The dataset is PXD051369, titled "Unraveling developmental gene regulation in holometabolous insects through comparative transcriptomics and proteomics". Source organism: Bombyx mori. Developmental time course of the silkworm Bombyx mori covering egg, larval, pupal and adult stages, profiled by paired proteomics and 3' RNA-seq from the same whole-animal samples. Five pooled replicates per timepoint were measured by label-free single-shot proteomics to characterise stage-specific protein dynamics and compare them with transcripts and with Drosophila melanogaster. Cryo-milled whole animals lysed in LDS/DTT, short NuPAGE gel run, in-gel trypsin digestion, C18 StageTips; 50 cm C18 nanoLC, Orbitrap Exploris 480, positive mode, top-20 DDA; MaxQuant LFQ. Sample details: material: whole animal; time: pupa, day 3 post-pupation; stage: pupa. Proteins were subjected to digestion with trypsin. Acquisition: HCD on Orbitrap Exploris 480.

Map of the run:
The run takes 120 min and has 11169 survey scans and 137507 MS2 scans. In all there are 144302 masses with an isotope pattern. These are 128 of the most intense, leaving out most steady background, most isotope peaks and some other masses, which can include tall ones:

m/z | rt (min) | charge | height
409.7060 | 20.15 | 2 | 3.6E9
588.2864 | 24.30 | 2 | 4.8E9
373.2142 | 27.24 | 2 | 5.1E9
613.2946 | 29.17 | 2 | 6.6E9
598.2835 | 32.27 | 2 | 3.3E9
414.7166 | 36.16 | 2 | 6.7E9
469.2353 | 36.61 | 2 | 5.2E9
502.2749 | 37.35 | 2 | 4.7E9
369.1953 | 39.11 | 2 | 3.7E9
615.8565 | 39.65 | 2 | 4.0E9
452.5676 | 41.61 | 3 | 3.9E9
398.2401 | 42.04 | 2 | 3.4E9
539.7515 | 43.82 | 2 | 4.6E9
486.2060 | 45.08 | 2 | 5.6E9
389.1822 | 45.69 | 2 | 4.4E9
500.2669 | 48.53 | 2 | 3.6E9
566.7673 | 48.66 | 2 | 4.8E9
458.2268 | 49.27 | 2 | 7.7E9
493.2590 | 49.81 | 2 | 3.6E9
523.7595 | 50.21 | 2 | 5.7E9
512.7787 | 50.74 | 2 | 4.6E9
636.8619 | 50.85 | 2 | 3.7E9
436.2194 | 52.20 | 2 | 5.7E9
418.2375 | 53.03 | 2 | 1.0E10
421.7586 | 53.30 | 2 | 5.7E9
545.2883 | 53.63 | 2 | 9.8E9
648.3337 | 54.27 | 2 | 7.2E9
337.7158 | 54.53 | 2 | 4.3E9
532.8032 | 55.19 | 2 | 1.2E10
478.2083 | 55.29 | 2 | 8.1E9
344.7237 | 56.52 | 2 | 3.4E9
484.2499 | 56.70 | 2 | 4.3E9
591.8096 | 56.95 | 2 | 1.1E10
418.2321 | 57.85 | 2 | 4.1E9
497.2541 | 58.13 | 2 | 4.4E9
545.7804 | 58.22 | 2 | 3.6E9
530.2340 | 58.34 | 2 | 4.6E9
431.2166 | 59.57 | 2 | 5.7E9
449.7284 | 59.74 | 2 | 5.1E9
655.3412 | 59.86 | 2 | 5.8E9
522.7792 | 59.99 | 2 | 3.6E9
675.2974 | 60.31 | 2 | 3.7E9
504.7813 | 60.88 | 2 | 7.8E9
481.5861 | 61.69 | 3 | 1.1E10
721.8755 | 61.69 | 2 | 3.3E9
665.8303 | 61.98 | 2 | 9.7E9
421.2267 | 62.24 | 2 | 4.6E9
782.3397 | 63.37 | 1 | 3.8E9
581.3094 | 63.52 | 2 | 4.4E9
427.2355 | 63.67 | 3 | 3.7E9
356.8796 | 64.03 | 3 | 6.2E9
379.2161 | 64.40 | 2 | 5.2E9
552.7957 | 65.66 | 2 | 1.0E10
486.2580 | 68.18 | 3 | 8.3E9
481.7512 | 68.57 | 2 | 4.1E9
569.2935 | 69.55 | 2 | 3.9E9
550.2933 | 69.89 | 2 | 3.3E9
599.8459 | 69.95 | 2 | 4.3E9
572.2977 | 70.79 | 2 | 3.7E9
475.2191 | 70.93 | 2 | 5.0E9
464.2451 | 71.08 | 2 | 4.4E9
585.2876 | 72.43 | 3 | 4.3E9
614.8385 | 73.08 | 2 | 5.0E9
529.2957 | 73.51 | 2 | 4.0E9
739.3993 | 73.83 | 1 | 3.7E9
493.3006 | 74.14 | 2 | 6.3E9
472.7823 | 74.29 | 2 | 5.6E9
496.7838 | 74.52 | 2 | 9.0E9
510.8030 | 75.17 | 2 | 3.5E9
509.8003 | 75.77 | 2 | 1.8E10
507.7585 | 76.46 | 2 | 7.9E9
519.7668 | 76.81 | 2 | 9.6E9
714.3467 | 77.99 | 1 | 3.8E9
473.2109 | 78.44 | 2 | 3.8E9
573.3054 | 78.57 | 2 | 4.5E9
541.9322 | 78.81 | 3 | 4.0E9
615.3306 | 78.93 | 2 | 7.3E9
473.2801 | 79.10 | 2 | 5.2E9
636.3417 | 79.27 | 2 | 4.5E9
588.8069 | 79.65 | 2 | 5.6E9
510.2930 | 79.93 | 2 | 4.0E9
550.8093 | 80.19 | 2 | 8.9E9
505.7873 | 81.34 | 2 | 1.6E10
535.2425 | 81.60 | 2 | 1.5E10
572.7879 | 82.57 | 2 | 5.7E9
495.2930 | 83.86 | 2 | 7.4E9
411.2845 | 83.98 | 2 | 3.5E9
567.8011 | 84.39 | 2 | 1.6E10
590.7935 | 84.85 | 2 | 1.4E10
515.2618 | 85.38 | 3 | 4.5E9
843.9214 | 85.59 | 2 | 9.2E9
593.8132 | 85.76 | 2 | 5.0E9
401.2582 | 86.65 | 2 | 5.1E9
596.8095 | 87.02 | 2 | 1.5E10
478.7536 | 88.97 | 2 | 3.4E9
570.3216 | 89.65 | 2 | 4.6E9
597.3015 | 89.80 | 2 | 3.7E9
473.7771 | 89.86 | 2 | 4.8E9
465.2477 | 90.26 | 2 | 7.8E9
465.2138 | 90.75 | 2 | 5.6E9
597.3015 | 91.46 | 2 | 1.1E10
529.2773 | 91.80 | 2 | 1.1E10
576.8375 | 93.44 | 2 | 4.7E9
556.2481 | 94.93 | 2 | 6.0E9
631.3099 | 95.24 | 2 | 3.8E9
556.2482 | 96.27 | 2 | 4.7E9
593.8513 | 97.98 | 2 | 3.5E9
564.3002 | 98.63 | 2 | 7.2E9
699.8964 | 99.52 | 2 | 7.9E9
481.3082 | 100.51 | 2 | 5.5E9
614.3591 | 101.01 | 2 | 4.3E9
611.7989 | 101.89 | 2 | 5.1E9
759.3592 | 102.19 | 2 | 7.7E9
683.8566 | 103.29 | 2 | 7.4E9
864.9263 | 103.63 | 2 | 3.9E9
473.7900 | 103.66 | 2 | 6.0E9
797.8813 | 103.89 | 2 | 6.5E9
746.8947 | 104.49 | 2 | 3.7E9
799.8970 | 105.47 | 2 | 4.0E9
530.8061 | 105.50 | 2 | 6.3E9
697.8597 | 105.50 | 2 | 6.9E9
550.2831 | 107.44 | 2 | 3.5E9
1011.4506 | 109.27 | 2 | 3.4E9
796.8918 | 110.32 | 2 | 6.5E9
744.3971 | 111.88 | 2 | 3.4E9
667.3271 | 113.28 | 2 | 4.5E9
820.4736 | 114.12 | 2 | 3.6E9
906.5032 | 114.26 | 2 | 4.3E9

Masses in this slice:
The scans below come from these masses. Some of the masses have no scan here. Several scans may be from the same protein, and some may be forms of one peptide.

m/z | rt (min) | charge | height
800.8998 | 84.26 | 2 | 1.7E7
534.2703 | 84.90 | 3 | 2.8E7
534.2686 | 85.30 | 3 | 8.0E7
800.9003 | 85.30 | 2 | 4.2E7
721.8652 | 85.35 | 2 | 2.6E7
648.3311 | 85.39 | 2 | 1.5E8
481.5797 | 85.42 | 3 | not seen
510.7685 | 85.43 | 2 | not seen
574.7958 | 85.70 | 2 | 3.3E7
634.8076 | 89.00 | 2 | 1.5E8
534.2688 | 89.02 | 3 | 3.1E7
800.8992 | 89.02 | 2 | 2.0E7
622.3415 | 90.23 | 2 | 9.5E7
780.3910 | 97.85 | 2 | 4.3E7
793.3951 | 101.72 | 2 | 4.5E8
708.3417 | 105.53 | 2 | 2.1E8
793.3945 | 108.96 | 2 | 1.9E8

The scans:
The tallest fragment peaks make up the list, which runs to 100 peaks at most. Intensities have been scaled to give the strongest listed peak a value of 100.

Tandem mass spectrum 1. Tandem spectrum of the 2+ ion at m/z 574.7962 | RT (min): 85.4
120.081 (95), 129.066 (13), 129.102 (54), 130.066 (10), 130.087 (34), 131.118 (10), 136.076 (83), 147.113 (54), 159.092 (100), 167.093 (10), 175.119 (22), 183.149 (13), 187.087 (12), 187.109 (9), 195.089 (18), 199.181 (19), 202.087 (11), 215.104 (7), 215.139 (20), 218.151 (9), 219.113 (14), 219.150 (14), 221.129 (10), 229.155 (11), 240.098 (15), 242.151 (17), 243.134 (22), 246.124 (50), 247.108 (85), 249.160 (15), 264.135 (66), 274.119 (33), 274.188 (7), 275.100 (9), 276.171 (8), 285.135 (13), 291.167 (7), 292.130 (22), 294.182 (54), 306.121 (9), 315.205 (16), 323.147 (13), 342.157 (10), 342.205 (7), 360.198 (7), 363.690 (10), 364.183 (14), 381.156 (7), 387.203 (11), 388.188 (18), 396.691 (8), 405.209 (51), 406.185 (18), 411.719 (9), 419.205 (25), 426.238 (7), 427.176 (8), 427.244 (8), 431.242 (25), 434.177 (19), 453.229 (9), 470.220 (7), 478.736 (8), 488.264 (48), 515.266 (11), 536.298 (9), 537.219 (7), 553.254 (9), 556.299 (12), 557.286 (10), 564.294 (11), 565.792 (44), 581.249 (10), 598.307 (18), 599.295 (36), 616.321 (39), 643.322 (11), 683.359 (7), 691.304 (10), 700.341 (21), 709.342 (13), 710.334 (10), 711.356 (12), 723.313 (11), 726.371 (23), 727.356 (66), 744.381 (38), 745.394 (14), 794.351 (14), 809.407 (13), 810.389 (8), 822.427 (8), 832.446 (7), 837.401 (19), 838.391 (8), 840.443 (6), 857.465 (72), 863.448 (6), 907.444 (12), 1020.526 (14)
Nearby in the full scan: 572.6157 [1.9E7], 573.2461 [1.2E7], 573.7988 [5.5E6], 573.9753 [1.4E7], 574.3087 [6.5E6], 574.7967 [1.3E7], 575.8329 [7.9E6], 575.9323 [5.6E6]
Peak annotations: 147.113 -> y1, 294.182 -> y2, 431.242 -> y3, 488.264 -> y4, 616.321 -> y5, 744.381 -> y6, 857.465 -> y7, 1020.526 -> y8, 292.130 -> b2, 129.102 -> y1-H2O, 130.087 -> y1-NH3, 276.171 -> y2-H2O, 599.295 -> y5-NH3, 727.356 -> y6-NH3, 364.183 -> y6-NH3²⁺, 840.443 -> y7-NH3, 274.119 -> b2-H2O, 275.100 -> b2-NH3, 387.203 -> b3-H2O, 388.188 -> b3-NH3, 515.266 -> b4-H2O, 643.322 -> b5-H2O, 700.341 -> b6-H2O, 837.401 -> b7-H2O, 838.391 -> b7-NH3, 419.205 -> b7-H2O²⁺, 264.135 -> a2, 565.792 -> parent-H2O²⁺, 167.093 -> int(GH-CO), 195.089 -> int(GH), 242.151 -> int(LQ), 285.135 -> int(HF), 323.147 -> int(QGH), 342.157 -> int(GHF), 120.081 -> immonium F, 136.076 -> immonium Y
Candidate: QYLQQGHFK (prob. 0.99)

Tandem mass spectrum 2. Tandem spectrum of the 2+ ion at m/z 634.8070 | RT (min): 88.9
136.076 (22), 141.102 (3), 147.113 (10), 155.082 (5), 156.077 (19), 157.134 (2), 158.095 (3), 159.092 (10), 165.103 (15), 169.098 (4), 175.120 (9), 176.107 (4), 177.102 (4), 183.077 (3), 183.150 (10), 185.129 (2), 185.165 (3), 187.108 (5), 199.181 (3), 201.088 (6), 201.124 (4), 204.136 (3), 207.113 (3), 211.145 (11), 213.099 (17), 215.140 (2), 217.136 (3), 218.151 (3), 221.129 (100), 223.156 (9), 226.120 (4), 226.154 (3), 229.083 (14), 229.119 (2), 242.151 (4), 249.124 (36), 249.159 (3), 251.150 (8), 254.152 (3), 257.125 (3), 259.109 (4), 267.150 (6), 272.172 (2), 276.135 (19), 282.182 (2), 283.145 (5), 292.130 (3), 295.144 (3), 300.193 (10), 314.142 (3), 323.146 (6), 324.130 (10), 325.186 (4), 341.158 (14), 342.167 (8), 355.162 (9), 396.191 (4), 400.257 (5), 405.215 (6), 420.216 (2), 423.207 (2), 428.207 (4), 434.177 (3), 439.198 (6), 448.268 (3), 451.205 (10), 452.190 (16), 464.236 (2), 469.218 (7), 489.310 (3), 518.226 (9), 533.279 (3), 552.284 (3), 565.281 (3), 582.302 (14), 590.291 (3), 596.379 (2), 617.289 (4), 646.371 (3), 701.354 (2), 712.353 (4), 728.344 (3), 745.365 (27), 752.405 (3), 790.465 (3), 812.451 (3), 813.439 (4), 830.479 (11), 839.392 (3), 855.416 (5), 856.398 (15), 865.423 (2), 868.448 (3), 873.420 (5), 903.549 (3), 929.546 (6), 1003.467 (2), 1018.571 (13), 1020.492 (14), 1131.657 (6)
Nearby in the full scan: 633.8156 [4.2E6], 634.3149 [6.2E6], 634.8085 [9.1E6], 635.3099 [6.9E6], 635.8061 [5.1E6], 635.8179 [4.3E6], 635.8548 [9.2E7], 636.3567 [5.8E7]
Peak annotations: 156.077 -> y1, 213.099 -> y2, 341.158 -> y3, 469.218 -> y4, 582.302 -> y5, 745.365 -> y6, 873.420 -> y7, 1020.492 -> y8, 249.124 -> b2, 396.191 -> b3, 323.146 -> y3-H2O, 324.130 -> y3-NH3, 451.205 -> y4-H2O, 452.190 -> y4-NH3, 728.344 -> y6-NH3, 856.398 -> y7-NH3, 1003.467 -> y8-NH3, 221.129 -> a2, 242.151 -> int(LQ), 257.125 -> int(QQ), 267.150 -> int(FF-CO), 276.135 -> int(FQ), 292.130 -> int(QY), 295.144 -> int(FF), 405.215 -> int(QYL), 423.207 -> int(FFQ), 439.198 -> int(FQY), 552.284 -> int(FQYL), 136.076 -> immonium Y
Candidate: TFFQYLQQGH (prob. 0.99)

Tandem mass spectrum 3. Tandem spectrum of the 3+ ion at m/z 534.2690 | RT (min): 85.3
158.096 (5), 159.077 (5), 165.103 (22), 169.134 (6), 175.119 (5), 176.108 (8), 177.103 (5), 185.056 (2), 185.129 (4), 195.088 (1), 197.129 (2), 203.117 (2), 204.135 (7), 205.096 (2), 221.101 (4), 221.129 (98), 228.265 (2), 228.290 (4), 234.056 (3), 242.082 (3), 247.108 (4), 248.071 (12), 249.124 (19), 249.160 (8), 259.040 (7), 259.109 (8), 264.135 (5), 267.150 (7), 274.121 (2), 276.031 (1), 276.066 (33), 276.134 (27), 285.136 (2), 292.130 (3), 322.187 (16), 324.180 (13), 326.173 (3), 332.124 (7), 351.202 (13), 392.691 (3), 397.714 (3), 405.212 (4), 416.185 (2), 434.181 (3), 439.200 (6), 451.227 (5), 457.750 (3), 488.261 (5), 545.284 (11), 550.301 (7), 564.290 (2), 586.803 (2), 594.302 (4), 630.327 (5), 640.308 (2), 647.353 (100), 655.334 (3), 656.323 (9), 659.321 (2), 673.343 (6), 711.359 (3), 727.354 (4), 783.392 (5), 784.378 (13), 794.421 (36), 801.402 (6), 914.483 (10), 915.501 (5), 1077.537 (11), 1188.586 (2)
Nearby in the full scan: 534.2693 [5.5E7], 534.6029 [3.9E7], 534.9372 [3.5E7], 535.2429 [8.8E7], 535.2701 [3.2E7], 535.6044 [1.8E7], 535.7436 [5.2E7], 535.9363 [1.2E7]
Peak annotations: no ion series assigned
Candidate: no confident match

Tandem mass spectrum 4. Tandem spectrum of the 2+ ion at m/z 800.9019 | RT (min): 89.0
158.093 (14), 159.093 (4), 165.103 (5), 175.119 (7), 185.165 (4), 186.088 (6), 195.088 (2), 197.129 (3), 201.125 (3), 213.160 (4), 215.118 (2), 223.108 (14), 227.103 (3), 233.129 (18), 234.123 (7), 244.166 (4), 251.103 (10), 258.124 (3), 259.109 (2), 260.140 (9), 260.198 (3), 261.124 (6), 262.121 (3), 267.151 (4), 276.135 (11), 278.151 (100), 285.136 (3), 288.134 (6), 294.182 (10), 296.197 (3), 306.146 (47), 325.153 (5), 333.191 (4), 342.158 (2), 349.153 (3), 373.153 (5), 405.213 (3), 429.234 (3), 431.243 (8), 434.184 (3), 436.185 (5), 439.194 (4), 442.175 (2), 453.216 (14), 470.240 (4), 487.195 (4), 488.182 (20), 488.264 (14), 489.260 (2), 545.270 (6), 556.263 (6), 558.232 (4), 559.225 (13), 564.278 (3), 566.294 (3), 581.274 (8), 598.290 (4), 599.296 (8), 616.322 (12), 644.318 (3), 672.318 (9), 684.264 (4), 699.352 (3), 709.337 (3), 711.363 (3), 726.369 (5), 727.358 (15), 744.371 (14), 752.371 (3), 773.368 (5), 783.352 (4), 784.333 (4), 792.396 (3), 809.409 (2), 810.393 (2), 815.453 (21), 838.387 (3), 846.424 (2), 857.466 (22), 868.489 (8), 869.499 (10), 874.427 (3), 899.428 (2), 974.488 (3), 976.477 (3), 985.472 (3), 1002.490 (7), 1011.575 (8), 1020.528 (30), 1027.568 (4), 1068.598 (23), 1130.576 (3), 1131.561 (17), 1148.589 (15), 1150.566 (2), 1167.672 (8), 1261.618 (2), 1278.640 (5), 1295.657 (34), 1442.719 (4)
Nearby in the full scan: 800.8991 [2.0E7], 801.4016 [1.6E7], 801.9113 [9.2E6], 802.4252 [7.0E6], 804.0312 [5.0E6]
Relative to scan 1, the neutral mass is about 452.21 Da heavier. Shared peaks include that scan's y2, y3, y4, y5, y7 and y8.
Peak annotations: 294.182 -> y2, 431.243 -> y3, 488.264 -> y4, 616.322 -> y5, 857.466 -> y7, 429.234 -> y7²⁺, 1020.528 -> y8, 1148.589 -> y9, 1295.657 -> y10, 1442.719 -> y11, 306.146 -> b2, 453.216 -> b3, 581.274 -> b4, 985.472 -> b7, 599.296 -> y5-NH3, 727.358 -> y6-NH3, 1131.561 -> y9-NH3, 1278.640 -> y10-NH3, 288.134 -> b2-H2O, 278.151 -> a2, 792.396 -> parent-NH3²⁺, 158.093 -> int(QG-CO), 186.088 -> int(QG), 195.088 -> int(GH), 276.135 -> int(FQ), 285.136 -> int(HF), 342.158 -> int(GHF), 405.213 -> int(QYL)
Candidate: [Carbamidomethyl]-TFFQYLQQGHFK (prob. 0.85)

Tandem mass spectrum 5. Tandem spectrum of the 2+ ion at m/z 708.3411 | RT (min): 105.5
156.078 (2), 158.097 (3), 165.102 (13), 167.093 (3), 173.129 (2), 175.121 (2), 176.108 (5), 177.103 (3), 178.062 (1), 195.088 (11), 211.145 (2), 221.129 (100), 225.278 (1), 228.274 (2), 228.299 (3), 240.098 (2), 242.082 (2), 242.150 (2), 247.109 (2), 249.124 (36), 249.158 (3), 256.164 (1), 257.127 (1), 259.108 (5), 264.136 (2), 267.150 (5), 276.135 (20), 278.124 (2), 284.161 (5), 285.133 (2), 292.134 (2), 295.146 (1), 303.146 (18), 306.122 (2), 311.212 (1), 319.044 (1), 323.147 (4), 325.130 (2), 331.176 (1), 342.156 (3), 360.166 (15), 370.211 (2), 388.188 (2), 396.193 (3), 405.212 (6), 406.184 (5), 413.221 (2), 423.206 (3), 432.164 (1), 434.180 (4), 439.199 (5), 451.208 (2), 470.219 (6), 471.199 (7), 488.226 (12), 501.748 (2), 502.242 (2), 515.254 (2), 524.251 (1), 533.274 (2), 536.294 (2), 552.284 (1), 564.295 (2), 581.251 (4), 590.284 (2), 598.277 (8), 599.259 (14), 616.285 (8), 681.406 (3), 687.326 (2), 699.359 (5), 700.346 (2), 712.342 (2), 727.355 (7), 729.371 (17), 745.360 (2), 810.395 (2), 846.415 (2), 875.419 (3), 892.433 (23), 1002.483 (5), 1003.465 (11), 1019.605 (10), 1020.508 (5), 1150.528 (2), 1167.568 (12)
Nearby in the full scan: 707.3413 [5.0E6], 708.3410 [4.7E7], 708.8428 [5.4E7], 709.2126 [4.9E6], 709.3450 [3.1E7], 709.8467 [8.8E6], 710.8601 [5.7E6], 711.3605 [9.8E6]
Compared with scan 2, the neutral mass is about 147.07 Da heavier. The peaks in common include scan 2's b2 and b3. Moved by the same mass: scan 2's y1 to 303.146 (y2 here), y2 to 360.166 (y3 here), y3 to 488.226 (y4 here), y4 to 616.285 (y5 here), y5 to 729.371 (y6 here).
Peak annotations: 303.146 -> y2, 360.166 -> y3, 488.226 -> y4, 616.285 -> y5, 729.371 -> y6, 892.433 -> y7, 1167.568 -> y9, 249.124 -> b2, 396.193 -> b3, 524.251 -> b4, 285.133 -> y2-H2O, 342.156 -> y3-H2O, 470.219 -> y4-H2O, 471.199 -> y4-NH3, 599.259 -> y5-NH3, 712.342 -> y6-NH3, 1003.465 -> y8-NH3, 502.242 -> y8-NH3²⁺, 1150.528 -> y9-NH3, 221.129 -> a2, 167.093 -> int(GH-CO), 195.088 -> int(GH), 242.150 -> int(LQ), 257.127 -> int(QQ), 267.150 -> int(FF-CO), 276.135 -> int(FQ), 295.146 -> int(FF), 323.147 -> int(QGH), 370.211 -> int(LQQ), 405.212 -> int(QYL), 423.206 -> int(FFQ), 439.199 -> int(FQY), 451.208 -> int(QQGH), 533.274 -> int(QYLQ), 552.284 -> int(FQYL)
Candidate: TFFQYLQQGHF (prob. 0.99)

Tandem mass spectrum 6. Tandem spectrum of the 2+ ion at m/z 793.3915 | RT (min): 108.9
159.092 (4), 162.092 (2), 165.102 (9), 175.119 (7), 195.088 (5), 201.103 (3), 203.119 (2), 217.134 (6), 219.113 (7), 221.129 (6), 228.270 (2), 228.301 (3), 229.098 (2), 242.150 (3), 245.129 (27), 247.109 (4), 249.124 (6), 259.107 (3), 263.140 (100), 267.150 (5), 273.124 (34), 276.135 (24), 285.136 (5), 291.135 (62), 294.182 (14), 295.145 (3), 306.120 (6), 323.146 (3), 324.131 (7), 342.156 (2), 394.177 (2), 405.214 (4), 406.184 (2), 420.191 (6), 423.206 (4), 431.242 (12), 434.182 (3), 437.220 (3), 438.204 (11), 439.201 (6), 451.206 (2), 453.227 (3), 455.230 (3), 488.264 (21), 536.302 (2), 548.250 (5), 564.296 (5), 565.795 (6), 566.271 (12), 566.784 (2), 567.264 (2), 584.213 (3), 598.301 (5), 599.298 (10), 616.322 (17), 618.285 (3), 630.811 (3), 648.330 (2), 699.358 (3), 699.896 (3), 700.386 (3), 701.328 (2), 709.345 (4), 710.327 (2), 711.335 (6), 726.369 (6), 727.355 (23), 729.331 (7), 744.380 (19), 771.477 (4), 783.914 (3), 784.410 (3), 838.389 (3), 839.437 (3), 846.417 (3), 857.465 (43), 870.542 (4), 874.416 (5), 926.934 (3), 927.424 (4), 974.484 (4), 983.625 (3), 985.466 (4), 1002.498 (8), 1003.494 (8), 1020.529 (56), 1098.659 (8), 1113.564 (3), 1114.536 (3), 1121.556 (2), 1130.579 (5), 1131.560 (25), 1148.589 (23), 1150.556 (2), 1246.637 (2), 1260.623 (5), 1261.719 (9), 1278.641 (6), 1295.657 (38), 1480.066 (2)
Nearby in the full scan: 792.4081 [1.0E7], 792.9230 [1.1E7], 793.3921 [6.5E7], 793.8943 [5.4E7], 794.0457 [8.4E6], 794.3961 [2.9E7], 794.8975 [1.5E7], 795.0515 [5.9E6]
Against scan 4, the neutral mass is about 15.02 Da lighter. The peaks in common include scan 4's y2, y3, y4, y5, y7, y8, y9 and y10. Moved by the same mass: that scan's b3 to 438.204.
Peak annotations: 294.182 -> y2, 431.242 -> y3, 488.264 -> y4, 616.322 -> y5, 744.380 -> y6, 857.465 -> y7, 1020.529 -> y8, 1148.589 -> y9, 1295.657 -> y10, 648.330 -> y10²⁺, 291.135 -> b2, 438.204 -> b3, 729.331 -> b5, 599.298 -> y5-NH3, 727.355 -> y6-NH3, 1003.494 -> y8-NH3, 1131.560 -> y9-NH3, 1278.641 -> y10-NH3, 273.124 -> b2-H2O, 420.191 -> b3-H2O, 548.250 -> b4-H2O, 711.335 -> b11-H2O²⁺, 263.140 -> a2, 701.328 -> a5, 195.088 -> int(GH), 242.150 -> int(LQ), 267.150 -> int(FF-CO), 276.135 -> int(FQ), 285.136 -> int(HF), 295.145 -> int(FF), 323.146 -> int(QGH), 342.156 -> int(GHF), 405.214 -> int(QYL), 423.206 -> int(FFQ), 439.201 -> int(FQY), 451.206 -> int(QQGH)
Candidate: [Acetyl]-TFFQYLQQGHFK (prob. 0.80)

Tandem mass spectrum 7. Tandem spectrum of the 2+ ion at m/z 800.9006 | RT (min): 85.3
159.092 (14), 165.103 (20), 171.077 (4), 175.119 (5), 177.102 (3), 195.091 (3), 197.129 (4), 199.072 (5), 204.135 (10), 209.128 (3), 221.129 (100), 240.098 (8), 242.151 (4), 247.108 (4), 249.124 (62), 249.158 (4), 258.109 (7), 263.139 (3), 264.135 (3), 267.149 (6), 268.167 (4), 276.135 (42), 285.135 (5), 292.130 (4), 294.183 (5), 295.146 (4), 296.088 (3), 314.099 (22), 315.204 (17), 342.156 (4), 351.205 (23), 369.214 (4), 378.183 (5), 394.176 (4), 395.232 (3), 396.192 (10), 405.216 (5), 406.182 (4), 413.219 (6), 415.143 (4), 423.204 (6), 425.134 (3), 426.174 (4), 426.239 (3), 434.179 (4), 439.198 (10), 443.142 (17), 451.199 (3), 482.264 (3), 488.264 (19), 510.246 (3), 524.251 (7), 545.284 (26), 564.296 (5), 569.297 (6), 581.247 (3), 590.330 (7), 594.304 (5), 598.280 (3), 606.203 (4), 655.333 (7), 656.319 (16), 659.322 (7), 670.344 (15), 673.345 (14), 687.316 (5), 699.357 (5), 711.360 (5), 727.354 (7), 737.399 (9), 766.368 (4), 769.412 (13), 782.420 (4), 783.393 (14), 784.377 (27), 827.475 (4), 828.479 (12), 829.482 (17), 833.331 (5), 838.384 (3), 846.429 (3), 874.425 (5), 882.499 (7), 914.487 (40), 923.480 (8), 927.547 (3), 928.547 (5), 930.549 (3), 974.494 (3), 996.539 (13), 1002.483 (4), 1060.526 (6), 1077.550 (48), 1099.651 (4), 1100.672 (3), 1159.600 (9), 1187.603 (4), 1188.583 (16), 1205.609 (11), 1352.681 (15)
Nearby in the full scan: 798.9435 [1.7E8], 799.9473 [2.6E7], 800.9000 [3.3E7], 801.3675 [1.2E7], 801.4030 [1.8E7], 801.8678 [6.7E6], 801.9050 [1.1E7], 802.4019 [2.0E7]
Compared with scan 5, this peptide measures about 185.12 Da heavier. Shared peaks include that scan's b2, b3 and b4. Moved by the same mass: that scan's y2 to 488.264 (y3 here), y3 to 545.284 (y4 here), y4 to 673.345 (y5 here), y6 to 914.487 (y7 here), y7 to 1077.550 (y8 here).
Peak annotations: 204.135 -> y1, 351.205 -> y2, 488.264 -> y3, 545.284 -> y4, 673.345 -> y5, 914.487 -> y7, 1077.550 -> y8, 1205.609 -> y9, 1352.681 -> y10, 249.124 -> b2, 396.192 -> b3, 524.251 -> b4, 687.316 -> b5, 656.319 -> y5-NH3, 784.377 -> y6-NH3, 1060.526 -> y8-NH3, 1188.583 -> y9-NH3, 378.183 -> b3-H2O, 221.129 -> a2, 659.322 -> a5, 242.151 -> int(LQ), 264.135 -> int(QY-CO), 267.149 -> int(FF-CO), 276.135 -> int(FQ), 285.135 -> int(HF), 292.130 -> int(QY), 295.146 -> int(FF), 342.156 -> int(GHF), 405.216 -> int(QYL), 423.204 -> int(FFQ), 439.198 -> int(FQY)
Candidate: TFFQYLQQGHFK[Carbamidomethyl] (prob. 0.60); else TFFQYLQQGH[Carbamidomethyl]FK (prob. 0.15)
Same sequence; the site is what is uncertain.

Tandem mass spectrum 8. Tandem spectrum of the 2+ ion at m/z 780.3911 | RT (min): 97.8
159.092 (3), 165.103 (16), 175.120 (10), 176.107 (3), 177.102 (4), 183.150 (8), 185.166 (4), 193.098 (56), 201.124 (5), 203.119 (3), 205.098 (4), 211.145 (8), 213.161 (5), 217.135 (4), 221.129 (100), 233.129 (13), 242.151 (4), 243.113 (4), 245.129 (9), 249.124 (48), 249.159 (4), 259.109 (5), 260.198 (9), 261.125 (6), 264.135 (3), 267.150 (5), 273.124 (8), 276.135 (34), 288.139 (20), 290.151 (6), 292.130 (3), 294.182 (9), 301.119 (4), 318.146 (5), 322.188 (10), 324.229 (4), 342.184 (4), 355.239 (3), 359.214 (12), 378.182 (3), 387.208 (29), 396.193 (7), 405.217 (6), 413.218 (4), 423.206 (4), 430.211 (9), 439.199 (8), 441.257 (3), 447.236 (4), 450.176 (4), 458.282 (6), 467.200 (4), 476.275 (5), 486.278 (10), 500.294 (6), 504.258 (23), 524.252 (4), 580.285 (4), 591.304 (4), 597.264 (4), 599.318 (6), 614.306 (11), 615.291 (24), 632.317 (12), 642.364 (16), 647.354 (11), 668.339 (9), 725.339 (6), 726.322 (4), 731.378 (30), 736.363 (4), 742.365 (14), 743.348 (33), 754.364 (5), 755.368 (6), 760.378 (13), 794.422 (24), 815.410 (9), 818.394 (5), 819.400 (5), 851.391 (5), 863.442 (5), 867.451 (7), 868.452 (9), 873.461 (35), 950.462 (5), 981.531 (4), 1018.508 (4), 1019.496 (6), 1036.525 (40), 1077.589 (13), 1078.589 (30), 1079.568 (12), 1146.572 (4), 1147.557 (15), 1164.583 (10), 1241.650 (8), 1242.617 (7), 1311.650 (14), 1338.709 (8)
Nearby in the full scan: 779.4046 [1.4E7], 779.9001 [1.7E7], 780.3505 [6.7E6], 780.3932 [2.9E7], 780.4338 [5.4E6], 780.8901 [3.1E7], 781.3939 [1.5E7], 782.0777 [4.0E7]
Compared with scan 5, this peptide measures about 144.10 Da heavier. The peaks in common include that scan's b2, b3 and b4. Moved by the same mass: that scan's y2 to 447.236 (y3 here), y3 to 504.258 (y4 here), y4 to 632.317 (y5 here), y5 to 760.378 (y6 here), y6 to 873.461 (y7 here).
Peak annotations: 294.182 -> y2, 447.236 -> y3, 504.258 -> y4, 632.317 -> y5, 760.378 -> y6, 873.461 -> y7, 1036.525 -> y8, 1164.583 -> y9, 1311.650 -> y10, 249.124 -> b2, 396.193 -> b3, 524.252 -> b4, 430.211 -> y3-NH3, 615.291 -> y5-NH3, 743.348 -> y6-NH3, 1019.496 -> y8-NH3, 1147.557 -> y9-NH3, 378.182 -> b3-H2O, 221.129 -> a2, 405.217 -> int(QYL), 423.206 -> int(FFQ), 439.199 -> int(FQY), 467.200 -> int(QQGH[Oxidation])
Candidate: TFFQYLQQGH[Oxidation]FK (prob. 0.90)

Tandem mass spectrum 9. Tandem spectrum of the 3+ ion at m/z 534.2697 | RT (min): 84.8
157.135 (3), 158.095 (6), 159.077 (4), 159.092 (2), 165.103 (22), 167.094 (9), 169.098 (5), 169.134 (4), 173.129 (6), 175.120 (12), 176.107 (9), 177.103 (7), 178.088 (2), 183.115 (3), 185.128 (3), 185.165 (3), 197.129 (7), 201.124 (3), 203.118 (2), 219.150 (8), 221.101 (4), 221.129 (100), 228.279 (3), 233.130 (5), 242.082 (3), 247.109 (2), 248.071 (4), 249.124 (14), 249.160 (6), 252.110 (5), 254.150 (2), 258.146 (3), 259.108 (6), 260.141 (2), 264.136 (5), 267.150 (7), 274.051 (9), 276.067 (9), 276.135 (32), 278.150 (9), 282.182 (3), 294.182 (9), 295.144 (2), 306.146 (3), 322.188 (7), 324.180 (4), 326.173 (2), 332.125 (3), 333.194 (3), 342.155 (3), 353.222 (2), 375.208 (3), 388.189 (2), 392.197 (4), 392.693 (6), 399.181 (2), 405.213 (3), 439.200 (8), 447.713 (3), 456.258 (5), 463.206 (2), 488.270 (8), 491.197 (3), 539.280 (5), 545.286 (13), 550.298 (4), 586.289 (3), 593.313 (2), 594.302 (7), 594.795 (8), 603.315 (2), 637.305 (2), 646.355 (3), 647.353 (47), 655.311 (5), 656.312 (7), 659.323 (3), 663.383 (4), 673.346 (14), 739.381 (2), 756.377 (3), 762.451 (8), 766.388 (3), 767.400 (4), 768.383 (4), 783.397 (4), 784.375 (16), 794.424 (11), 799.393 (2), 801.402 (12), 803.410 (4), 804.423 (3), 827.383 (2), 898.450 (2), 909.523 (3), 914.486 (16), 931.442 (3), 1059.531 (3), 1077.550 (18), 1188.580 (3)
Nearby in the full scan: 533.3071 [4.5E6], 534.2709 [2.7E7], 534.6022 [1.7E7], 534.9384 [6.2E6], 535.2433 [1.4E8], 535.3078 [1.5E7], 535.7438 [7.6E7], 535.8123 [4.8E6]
Against scan 8, this peptide measures about 41.02 Da heavier. The peaks in common include that scan's b2 and y2. Moved by the same mass: that scan's y4 to 545.286, y5 to 673.346, y6 to 801.402, y7 to 914.486, y8 to 1077.550.
Peak annotations: 294.182 -> y2, 488.270 -> y3, 545.286 -> y4, 673.346 -> y5, 801.402 -> y6, 914.486 -> y7, 1077.550 -> y8, 539.280 -> y8²⁺, 603.315 -> y9²⁺, 249.124 -> b2, 656.312 -> y5-NH3, 784.375 -> y6-NH3, 392.693 -> y6-NH3²⁺, 1188.580 -> y9-NH3, 594.795 -> y9-NH3²⁺, 221.129 -> a2, 399.181 -> int(GH[Carbamidomethyl]F), 405.213 -> int(QYL), 439.200 -> int(FQY)
Candidate: TFFQYLQQGH[Carbamidomethyl]FK (prob. 0.70)

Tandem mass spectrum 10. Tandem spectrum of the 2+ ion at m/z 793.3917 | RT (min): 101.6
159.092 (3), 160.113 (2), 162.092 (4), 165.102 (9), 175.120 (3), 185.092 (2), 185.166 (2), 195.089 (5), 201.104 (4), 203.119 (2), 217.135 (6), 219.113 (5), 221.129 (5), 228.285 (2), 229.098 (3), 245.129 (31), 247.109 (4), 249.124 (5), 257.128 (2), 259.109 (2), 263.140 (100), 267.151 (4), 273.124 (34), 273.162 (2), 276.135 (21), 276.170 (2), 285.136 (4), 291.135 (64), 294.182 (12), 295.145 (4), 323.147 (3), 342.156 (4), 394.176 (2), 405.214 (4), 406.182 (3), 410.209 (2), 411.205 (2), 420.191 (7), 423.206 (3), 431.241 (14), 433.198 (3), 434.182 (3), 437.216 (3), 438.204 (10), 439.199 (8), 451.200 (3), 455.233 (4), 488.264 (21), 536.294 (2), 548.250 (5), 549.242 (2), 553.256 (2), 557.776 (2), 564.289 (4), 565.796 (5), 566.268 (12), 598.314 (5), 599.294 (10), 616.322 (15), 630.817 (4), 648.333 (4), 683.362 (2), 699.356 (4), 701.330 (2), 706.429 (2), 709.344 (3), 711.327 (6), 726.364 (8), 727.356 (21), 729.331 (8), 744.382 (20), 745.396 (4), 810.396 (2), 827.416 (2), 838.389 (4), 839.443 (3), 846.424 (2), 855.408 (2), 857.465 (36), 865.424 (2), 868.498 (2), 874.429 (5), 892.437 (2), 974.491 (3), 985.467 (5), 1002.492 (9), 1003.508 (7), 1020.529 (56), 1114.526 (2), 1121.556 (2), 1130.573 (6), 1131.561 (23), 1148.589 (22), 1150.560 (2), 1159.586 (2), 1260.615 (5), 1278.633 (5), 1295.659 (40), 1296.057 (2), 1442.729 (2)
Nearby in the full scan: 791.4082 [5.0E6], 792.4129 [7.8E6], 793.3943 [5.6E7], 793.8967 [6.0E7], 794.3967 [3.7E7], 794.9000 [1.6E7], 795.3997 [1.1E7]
Relative to scan 4, the neutral mass is about 15.02 Da lighter. Shared peaks include scan 4's y3, y4, y5, y7, y8, y9, y10 and y11. Shifted by that mass: that scan's b3 to 438.204.
Peak annotations: 294.182 -> y2, 431.241 -> y3, 488.264 -> y4, 616.322 -> y5, 744.382 -> y6, 857.465 -> y7, 1020.529 -> y8, 1148.589 -> y9, 1295.659 -> y10, 648.333 -> y10²⁺, 1442.729 -> y11, 291.135 -> b2, 438.204 -> b3, 566.268 -> b4, 729.331 -> b5, 276.170 -> y2-H2O, 599.294 -> y5-NH3, 727.356 -> y6-NH3, 1003.508 -> y8-NH3, 1131.561 -> y9-NH3, 1278.633 -> y10-NH3, 273.124 -> b2-H2O, 420.191 -> b3-H2O, 548.250 -> b4-H2O, 549.242 -> b4-NH3, 263.140 -> a2, 410.209 -> a3, 701.330 -> a5, 195.089 -> int(GH), 257.128 -> int(QQ), 267.151 -> int(FF-CO), 276.135 -> int(FQ), 285.136 -> int(HF), 295.145 -> int(FF), 323.147 -> int(QGH), 342.156 -> int(GHF), 405.214 -> int(QYL), 423.206 -> int(FFQ), 439.199 -> int(FQY)
Candidate: [Acetyl]-TFFQYLQQGHFK (prob. 0.75)

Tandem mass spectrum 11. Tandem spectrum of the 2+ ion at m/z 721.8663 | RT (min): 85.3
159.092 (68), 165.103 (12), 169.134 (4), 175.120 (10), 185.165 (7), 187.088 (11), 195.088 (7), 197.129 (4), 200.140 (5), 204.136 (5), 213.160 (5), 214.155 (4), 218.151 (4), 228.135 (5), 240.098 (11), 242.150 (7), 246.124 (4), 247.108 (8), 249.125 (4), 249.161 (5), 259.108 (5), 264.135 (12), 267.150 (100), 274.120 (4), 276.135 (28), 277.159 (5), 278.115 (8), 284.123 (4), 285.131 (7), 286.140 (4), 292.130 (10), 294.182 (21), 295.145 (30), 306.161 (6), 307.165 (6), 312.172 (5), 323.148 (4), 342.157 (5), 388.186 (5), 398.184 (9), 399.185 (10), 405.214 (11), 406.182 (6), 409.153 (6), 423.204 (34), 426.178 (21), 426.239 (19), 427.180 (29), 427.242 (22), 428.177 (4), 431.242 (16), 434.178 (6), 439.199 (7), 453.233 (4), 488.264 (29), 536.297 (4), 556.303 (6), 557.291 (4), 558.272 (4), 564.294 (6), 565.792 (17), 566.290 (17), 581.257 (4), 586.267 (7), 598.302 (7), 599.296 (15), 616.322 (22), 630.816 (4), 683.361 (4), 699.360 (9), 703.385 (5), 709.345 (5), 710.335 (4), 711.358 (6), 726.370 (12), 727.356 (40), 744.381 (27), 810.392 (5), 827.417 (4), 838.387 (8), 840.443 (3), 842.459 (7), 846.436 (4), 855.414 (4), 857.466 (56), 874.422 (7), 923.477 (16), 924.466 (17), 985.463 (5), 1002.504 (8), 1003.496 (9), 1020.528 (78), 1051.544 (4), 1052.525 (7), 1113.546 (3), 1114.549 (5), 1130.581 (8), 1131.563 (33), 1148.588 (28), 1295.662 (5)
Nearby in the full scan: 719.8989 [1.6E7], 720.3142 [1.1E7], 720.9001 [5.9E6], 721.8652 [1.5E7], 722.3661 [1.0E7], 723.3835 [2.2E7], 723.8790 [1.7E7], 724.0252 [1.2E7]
Relative to scan 4, this peptide measures about 158.07 Da lighter. Recurring here: scan 4's y2, y3, y4, y5, y7, y8, y9 and y10. Shifted by that mass: that scan's b3 to 295.145 (b2 here), b4 to 423.204 (b3 here), b7 to 827.417 (b6 here).
Peak annotations: 294.182 -> y2, 431.242 -> y3, 488.264 -> y4, 616.322 -> y5, 744.381 -> y6, 857.466 -> y7, 1020.528 -> y8, 1148.588 -> y9, 1295.662 -> y10, 295.145 -> b2, 423.204 -> b3, 586.267 -> b4, 827.417 -> b6, 277.159 -> y2-NH3, 599.296 -> y5-NH3, 727.356 -> y6-NH3, 840.443 -> y7-NH3, 1003.496 -> y8-NH3, 1131.563 -> y9-NH3, 566.290 -> y9-NH3²⁺, 406.182 -> b3-NH3, 810.392 -> b6-NH3, 267.150 -> a2, 558.272 -> a4, 195.088 -> int(GH), 214.155 -> int(LQ-CO), 242.150 -> int(LQ), 264.135 -> int(QY-CO), 276.135 -> int(FQ), 292.130 -> int(QY), 323.148 -> int(QGH), 342.157 -> int(GHF), 405.214 -> int(QYL), 439.199 -> int(FQY)
Candidate: FFQYLQQGHFK (prob. 0.99)

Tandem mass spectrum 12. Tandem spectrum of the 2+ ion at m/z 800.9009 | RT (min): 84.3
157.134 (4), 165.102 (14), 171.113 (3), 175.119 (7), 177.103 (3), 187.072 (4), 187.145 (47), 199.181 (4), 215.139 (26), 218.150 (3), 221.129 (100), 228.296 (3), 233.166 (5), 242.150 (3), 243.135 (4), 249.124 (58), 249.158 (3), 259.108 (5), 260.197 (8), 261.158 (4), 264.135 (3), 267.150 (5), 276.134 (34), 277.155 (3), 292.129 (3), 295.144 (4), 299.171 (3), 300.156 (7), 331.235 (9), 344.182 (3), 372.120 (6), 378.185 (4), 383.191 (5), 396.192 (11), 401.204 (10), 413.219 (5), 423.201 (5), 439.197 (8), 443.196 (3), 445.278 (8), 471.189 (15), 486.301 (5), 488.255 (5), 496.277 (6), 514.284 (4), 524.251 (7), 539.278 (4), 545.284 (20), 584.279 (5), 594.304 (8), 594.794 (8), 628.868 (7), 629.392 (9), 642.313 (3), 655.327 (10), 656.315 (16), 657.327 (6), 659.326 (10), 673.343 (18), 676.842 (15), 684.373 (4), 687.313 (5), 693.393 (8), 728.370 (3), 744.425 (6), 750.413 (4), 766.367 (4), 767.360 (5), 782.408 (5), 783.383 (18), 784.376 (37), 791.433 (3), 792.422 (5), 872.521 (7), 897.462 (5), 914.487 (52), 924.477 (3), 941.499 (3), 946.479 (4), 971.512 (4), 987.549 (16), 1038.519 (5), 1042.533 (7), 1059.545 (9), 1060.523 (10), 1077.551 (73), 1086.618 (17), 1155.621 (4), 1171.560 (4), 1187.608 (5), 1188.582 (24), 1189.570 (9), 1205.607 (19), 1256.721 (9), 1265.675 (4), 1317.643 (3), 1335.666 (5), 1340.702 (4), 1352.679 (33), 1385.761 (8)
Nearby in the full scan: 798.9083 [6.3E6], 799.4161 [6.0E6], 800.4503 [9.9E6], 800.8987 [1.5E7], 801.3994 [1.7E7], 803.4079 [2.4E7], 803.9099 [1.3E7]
Compared with scan 8, the neutral mass is about 41.02 Da heavier. Recurring here: that scan's b2, b3 and b4. Shifted by that mass: scan 8's y4 to 545.284, y5 to 673.343, y7 to 914.487, y8 to 1077.551, y9 to 1205.607.
Peak annotations: 545.284 -> y4, 673.343 -> y5, 401.204 -> y6²⁺, 914.487 -> y7, 1077.551 -> y8, 539.278 -> y8²⁺, 1205.607 -> y9, 1352.679 -> y10, 676.842 -> y10²⁺, 249.124 -> b2, 396.192 -> b3, 524.251 -> b4, 687.313 -> b5, 277.155 -> y2-NH3, 656.315 -> y5-NH3, 784.376 -> y6-NH3, 897.462 -> y7-NH3, 1060.523 -> y8-NH3, 1188.582 -> y9-NH3, 594.794 -> y9-NH3²⁺, 378.185 -> b3-H2O, 221.129 -> a2, 242.150 -> int(LQ), 264.135 -> int(QY-CO), 267.150 -> int(FF-CO), 276.134 -> int(FQ), 292.129 -> int(QY), 295.144 -> int(FF), 423.201 -> int(FFQ), 439.197 -> int(FQY)
Candidate: TFFQYLQQGH[Carbamidomethyl]FK (prob. 0.70)

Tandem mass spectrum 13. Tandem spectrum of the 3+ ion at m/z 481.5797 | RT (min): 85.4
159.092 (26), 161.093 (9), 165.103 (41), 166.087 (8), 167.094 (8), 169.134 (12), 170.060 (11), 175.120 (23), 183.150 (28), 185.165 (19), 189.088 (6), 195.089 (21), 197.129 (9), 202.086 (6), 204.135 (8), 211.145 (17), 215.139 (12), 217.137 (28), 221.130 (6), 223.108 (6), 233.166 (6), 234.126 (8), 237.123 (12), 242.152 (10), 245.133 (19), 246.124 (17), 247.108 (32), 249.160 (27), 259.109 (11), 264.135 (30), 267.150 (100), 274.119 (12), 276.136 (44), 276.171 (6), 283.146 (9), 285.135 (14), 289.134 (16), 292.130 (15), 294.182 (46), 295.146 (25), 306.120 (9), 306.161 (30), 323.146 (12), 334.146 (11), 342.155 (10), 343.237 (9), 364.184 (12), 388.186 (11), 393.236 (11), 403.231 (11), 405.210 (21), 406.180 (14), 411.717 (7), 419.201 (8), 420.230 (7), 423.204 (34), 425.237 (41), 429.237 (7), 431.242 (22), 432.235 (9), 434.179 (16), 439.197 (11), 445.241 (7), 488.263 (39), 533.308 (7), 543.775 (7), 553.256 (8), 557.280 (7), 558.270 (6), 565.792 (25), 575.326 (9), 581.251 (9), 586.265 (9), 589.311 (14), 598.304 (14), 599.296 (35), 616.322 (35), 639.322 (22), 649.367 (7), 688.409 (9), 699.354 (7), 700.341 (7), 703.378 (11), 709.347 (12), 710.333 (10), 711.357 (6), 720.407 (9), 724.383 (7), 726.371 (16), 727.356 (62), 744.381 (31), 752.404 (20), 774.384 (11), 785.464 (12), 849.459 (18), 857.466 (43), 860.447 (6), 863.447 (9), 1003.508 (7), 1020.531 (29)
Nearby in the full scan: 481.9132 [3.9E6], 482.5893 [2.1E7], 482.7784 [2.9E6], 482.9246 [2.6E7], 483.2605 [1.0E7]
Same neutral mass as scan 11, at another charge and at about the same time. Shared peaks include scan 11's b4, y2, y3, y4, y5, y6, y7 and y8.
Peak annotations: 294.182 -> y2, 431.242 -> y3, 488.263 -> y4, 616.322 -> y5, 744.381 -> y6, 857.466 -> y7, 429.237 -> y7²⁺, 1020.531 -> y8, 295.146 -> b2, 423.204 -> b3, 586.265 -> b4, 699.354 -> b5, 276.171 -> y2-H2O, 599.296 -> y5-NH3, 727.356 -> y6-NH3, 364.184 -> y6-NH3²⁺, 1003.508 -> y8-NH3, 406.180 -> b3-NH3, 267.150 -> a2, 558.270 -> a4, 323.146 -> int(QGH), 342.155 -> int(GHF), 439.197 -> int(FQY)
Candidate: FFQYLQQGHFK (prob. 0.99)

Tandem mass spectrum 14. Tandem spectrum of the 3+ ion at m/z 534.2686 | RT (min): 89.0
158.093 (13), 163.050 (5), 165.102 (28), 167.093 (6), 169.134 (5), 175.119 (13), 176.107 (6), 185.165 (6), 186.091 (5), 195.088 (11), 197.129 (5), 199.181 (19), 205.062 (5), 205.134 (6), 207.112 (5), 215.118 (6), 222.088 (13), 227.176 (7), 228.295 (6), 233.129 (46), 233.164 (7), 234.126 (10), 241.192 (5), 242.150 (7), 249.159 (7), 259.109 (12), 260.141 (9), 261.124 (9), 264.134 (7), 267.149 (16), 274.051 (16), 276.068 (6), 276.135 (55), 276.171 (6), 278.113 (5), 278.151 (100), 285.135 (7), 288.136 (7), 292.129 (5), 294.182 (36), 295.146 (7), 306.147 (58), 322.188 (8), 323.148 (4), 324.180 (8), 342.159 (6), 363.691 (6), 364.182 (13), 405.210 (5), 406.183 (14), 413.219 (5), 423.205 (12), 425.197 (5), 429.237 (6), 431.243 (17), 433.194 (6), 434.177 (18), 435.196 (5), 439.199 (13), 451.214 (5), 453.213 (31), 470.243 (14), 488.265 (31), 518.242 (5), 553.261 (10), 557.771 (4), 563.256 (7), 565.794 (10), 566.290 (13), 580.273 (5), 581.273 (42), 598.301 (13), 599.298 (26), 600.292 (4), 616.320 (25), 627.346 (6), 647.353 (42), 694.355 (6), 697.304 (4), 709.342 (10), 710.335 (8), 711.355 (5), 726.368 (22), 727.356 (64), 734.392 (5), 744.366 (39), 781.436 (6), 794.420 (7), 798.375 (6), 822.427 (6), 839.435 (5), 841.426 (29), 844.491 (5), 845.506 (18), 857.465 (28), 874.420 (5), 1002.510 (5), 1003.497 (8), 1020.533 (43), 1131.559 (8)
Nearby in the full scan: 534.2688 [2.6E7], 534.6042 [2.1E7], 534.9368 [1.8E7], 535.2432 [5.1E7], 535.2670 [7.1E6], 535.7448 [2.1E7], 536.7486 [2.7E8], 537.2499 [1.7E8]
Same neutral mass as scan 4, in a different charge state and at about the same time. The peaks in common include that scan's b4, y2, y3, y4, y5, y7, y7²⁺ and y8.
Peak annotations: 294.182 -> y2, 431.243 -> y3, 488.265 -> y4, 616.320 -> y5, 857.465 -> y7, 429.237 -> y7²⁺, 1020.533 -> y8, 306.147 -> b2, 453.213 -> b3, 581.273 -> b4, 276.171 -> y2-H2O, 599.298 -> y5-NH3, 727.356 -> y6-NH3, 364.182 -> y6-NH3²⁺, 1003.497 -> y8-NH3, 1131.559 -> y9-NH3, 566.290 -> y9-NH3²⁺, 288.136 -> b2-H2O, 435.196 -> b3-H2O, 563.256 -> b4-H2O, 278.151 -> a2, 167.093 -> int(GH-CO), 195.088 -> int(GH), 242.150 -> int(LQ), 264.134 -> int(QY-CO), 267.149 -> int(FF-CO), 276.135 -> int(FQ), 285.135 -> int(HF), 292.129 -> int(QY), 295.146 -> int(FF), 323.148 -> int(QGH), 342.159 -> int(GHF), 423.205 -> int(FFQ), 439.199 -> int(FQY)
Candidate: [Carbamidomethyl]-TFFQYLQQGHFK (prob. 0.75)

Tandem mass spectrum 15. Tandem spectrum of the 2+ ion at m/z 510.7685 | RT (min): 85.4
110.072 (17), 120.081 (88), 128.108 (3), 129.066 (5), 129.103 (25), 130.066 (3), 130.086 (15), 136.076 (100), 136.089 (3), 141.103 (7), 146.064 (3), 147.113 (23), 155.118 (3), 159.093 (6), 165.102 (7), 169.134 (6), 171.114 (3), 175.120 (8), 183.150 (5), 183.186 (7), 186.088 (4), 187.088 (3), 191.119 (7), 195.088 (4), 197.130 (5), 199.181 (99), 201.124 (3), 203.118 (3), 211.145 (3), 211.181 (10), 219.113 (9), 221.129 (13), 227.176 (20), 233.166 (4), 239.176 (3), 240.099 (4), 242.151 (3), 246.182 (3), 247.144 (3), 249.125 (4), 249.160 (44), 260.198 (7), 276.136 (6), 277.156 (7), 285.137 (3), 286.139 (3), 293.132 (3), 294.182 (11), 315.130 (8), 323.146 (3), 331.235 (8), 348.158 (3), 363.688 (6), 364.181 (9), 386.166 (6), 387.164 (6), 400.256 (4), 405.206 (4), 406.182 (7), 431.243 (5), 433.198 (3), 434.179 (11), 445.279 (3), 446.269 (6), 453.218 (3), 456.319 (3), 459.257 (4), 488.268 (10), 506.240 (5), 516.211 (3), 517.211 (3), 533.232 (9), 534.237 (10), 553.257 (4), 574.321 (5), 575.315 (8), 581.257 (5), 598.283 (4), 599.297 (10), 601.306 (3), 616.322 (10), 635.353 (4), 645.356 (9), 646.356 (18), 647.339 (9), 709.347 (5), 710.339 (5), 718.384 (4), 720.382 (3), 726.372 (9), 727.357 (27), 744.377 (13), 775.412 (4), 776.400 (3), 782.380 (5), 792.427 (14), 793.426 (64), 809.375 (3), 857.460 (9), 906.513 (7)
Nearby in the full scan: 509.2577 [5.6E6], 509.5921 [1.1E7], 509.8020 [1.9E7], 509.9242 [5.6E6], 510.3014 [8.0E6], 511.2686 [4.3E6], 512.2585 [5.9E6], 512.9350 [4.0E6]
Against scan 1, this peptide measures about 128.06 Da lighter. The peaks in common include scan 1's y1, y2, y3, y4, y5, y6 and y7.
Peak annotations: 147.113 -> y1, 294.182 -> y2, 431.243 -> y3, 488.268 -> y4, 616.322 -> y5, 744.377 -> y6, 857.460 -> y7, 277.156 -> b2, 405.206 -> b3, 727.357 -> b6, 364.181 -> b6²⁺, 129.103 -> y1-H2O, 130.086 -> y1-NH3, 599.297 -> y5-NH3, 709.347 -> b6-H2O, 710.339 -> b6-NH3, 249.160 -> a2, 323.146 -> int(QGH), 110.072 -> immonium H, 120.081 -> immonium F, 136.076 -> immonium Y
Candidate: YLQQGHFK (prob. 0.99)

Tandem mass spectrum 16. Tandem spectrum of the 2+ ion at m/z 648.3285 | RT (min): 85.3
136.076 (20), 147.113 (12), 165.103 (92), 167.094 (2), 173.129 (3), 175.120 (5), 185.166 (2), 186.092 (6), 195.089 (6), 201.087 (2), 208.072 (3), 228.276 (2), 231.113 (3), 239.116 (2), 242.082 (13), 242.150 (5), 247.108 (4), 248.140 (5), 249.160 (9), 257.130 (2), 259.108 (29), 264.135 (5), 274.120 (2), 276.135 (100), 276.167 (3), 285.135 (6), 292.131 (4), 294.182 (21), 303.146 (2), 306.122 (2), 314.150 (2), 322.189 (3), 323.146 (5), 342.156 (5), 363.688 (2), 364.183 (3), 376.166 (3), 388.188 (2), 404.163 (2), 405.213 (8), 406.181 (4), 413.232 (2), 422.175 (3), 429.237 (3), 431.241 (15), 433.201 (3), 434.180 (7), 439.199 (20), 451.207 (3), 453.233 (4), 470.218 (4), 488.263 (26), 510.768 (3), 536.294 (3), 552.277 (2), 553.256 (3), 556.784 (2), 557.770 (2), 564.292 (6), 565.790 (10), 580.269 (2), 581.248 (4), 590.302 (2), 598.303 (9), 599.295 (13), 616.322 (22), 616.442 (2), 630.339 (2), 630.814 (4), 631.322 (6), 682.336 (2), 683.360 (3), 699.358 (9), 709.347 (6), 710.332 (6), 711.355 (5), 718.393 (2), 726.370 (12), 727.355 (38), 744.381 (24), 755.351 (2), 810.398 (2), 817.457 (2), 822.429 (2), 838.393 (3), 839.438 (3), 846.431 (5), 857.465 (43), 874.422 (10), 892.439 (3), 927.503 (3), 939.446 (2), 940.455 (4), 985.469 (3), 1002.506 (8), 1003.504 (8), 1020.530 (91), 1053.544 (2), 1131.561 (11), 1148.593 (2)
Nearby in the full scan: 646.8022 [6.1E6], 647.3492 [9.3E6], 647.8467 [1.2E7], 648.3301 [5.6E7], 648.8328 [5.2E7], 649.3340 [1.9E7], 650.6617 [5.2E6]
Against scan 1, the neutral mass is about 147.06 Da heavier. Shared peaks include scan 1's y1, y2, y3, y4, y5, y6, y7 and y8. Shifted by that mass: scan 1's b2 to 439.199 (b3 here).
Peak annotations: 147.113 -> y1, 294.182 -> y2, 431.241 -> y3, 488.263 -> y4, 616.322 -> y5, 744.381 -> y6, 857.465 -> y7, 429.237 -> y7²⁺, 1020.530 -> y8, 510.768 -> y8²⁺, 1148.593 -> y9, 276.135 -> b2, 439.199 -> b3, 413.232 -> y3-H2O, 599.295 -> y5-NH3, 727.355 -> y6-NH3, 364.183 -> y6-NH3²⁺, 1003.504 -> y8-NH3, 1131.561 -> y9-NH3, 259.108 -> b2-NH3, 422.175 -> b3-NH3, 248.140 -> a2, 167.094 -> int(GH-CO), 195.089 -> int(GH), 242.150 -> int(LQ), 264.135 -> int(QY-CO), 285.135 -> int(HF), 292.131 -> int(QY), 323.146 -> int(QGH), 342.156 -> int(GHF), 405.213 -> int(QYL), 451.207 -> int(QQGH), 470.218 -> int(QGHF), 136.076 -> immonium Y
Candidate: FQYLQQGHFK (prob. 0.99)

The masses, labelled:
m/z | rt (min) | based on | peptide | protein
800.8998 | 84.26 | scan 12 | TFFQYLQQGH[Carbamidomethyl]FK (uncertain) | Arylphorin (G9I6Y1), if the peptide is right
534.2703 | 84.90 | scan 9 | TFFQYLQQGH[Carbamidomethyl]FK (uncertain) | Arylphorin (G9I6Y1), if the peptide is right
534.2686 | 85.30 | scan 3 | not assigned | -
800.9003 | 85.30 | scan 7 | TFFQYLQQGHFK[Carbamidomethyl] (uncertain) | Arylphorin (G9I6Y1), if the peptide is right
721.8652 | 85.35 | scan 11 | FFQYLQQGHFK | Arylphorin (G9I6Y1)
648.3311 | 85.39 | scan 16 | FQYLQQGHFK | Arylphorin (G9I6Y1)
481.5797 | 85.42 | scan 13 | FFQYLQQGHFK | Arylphorin (G9I6Y1)
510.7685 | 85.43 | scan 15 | YLQQGHFK | Arylphorin (G9I6Y1)
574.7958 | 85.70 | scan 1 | QYLQQGHFK | Arylphorin (G9I6Y1)
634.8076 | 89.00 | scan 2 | TFFQYLQQGH | Arylphorin (G9I6Y1)
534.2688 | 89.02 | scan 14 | [Carbamidomethyl]-TFFQYLQQGHFK (uncertain) | Arylphorin (G9I6Y1), if the peptide is right
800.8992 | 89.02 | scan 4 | [Carbamidomethyl]-TFFQYLQQGHFK | Arylphorin (G9I6Y1)
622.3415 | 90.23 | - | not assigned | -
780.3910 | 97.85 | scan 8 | TFFQYLQQGH[Oxidation]FK | Arylphorin (G9I6Y1)
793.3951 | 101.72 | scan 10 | [Acetyl]-TFFQYLQQGHFK (uncertain) | Arylphorin (G9I6Y1), if the peptide is right
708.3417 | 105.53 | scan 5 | TFFQYLQQGHF | Arylphorin (G9I6Y1)
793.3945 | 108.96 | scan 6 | [Acetyl]-TFFQYLQQGHFK (uncertain) | Arylphorin (G9I6Y1), if the peptide is right

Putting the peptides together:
- Scans 1, 2, 4, 5, 8, 11, 13, 15 and 16: 7 peptides of Arylphorin (100862800, G9I6Y1). These scans cover residues 336-347 of its 696 residues. Scans 6, 7, 9, 10, 12 and 14 may belong here too.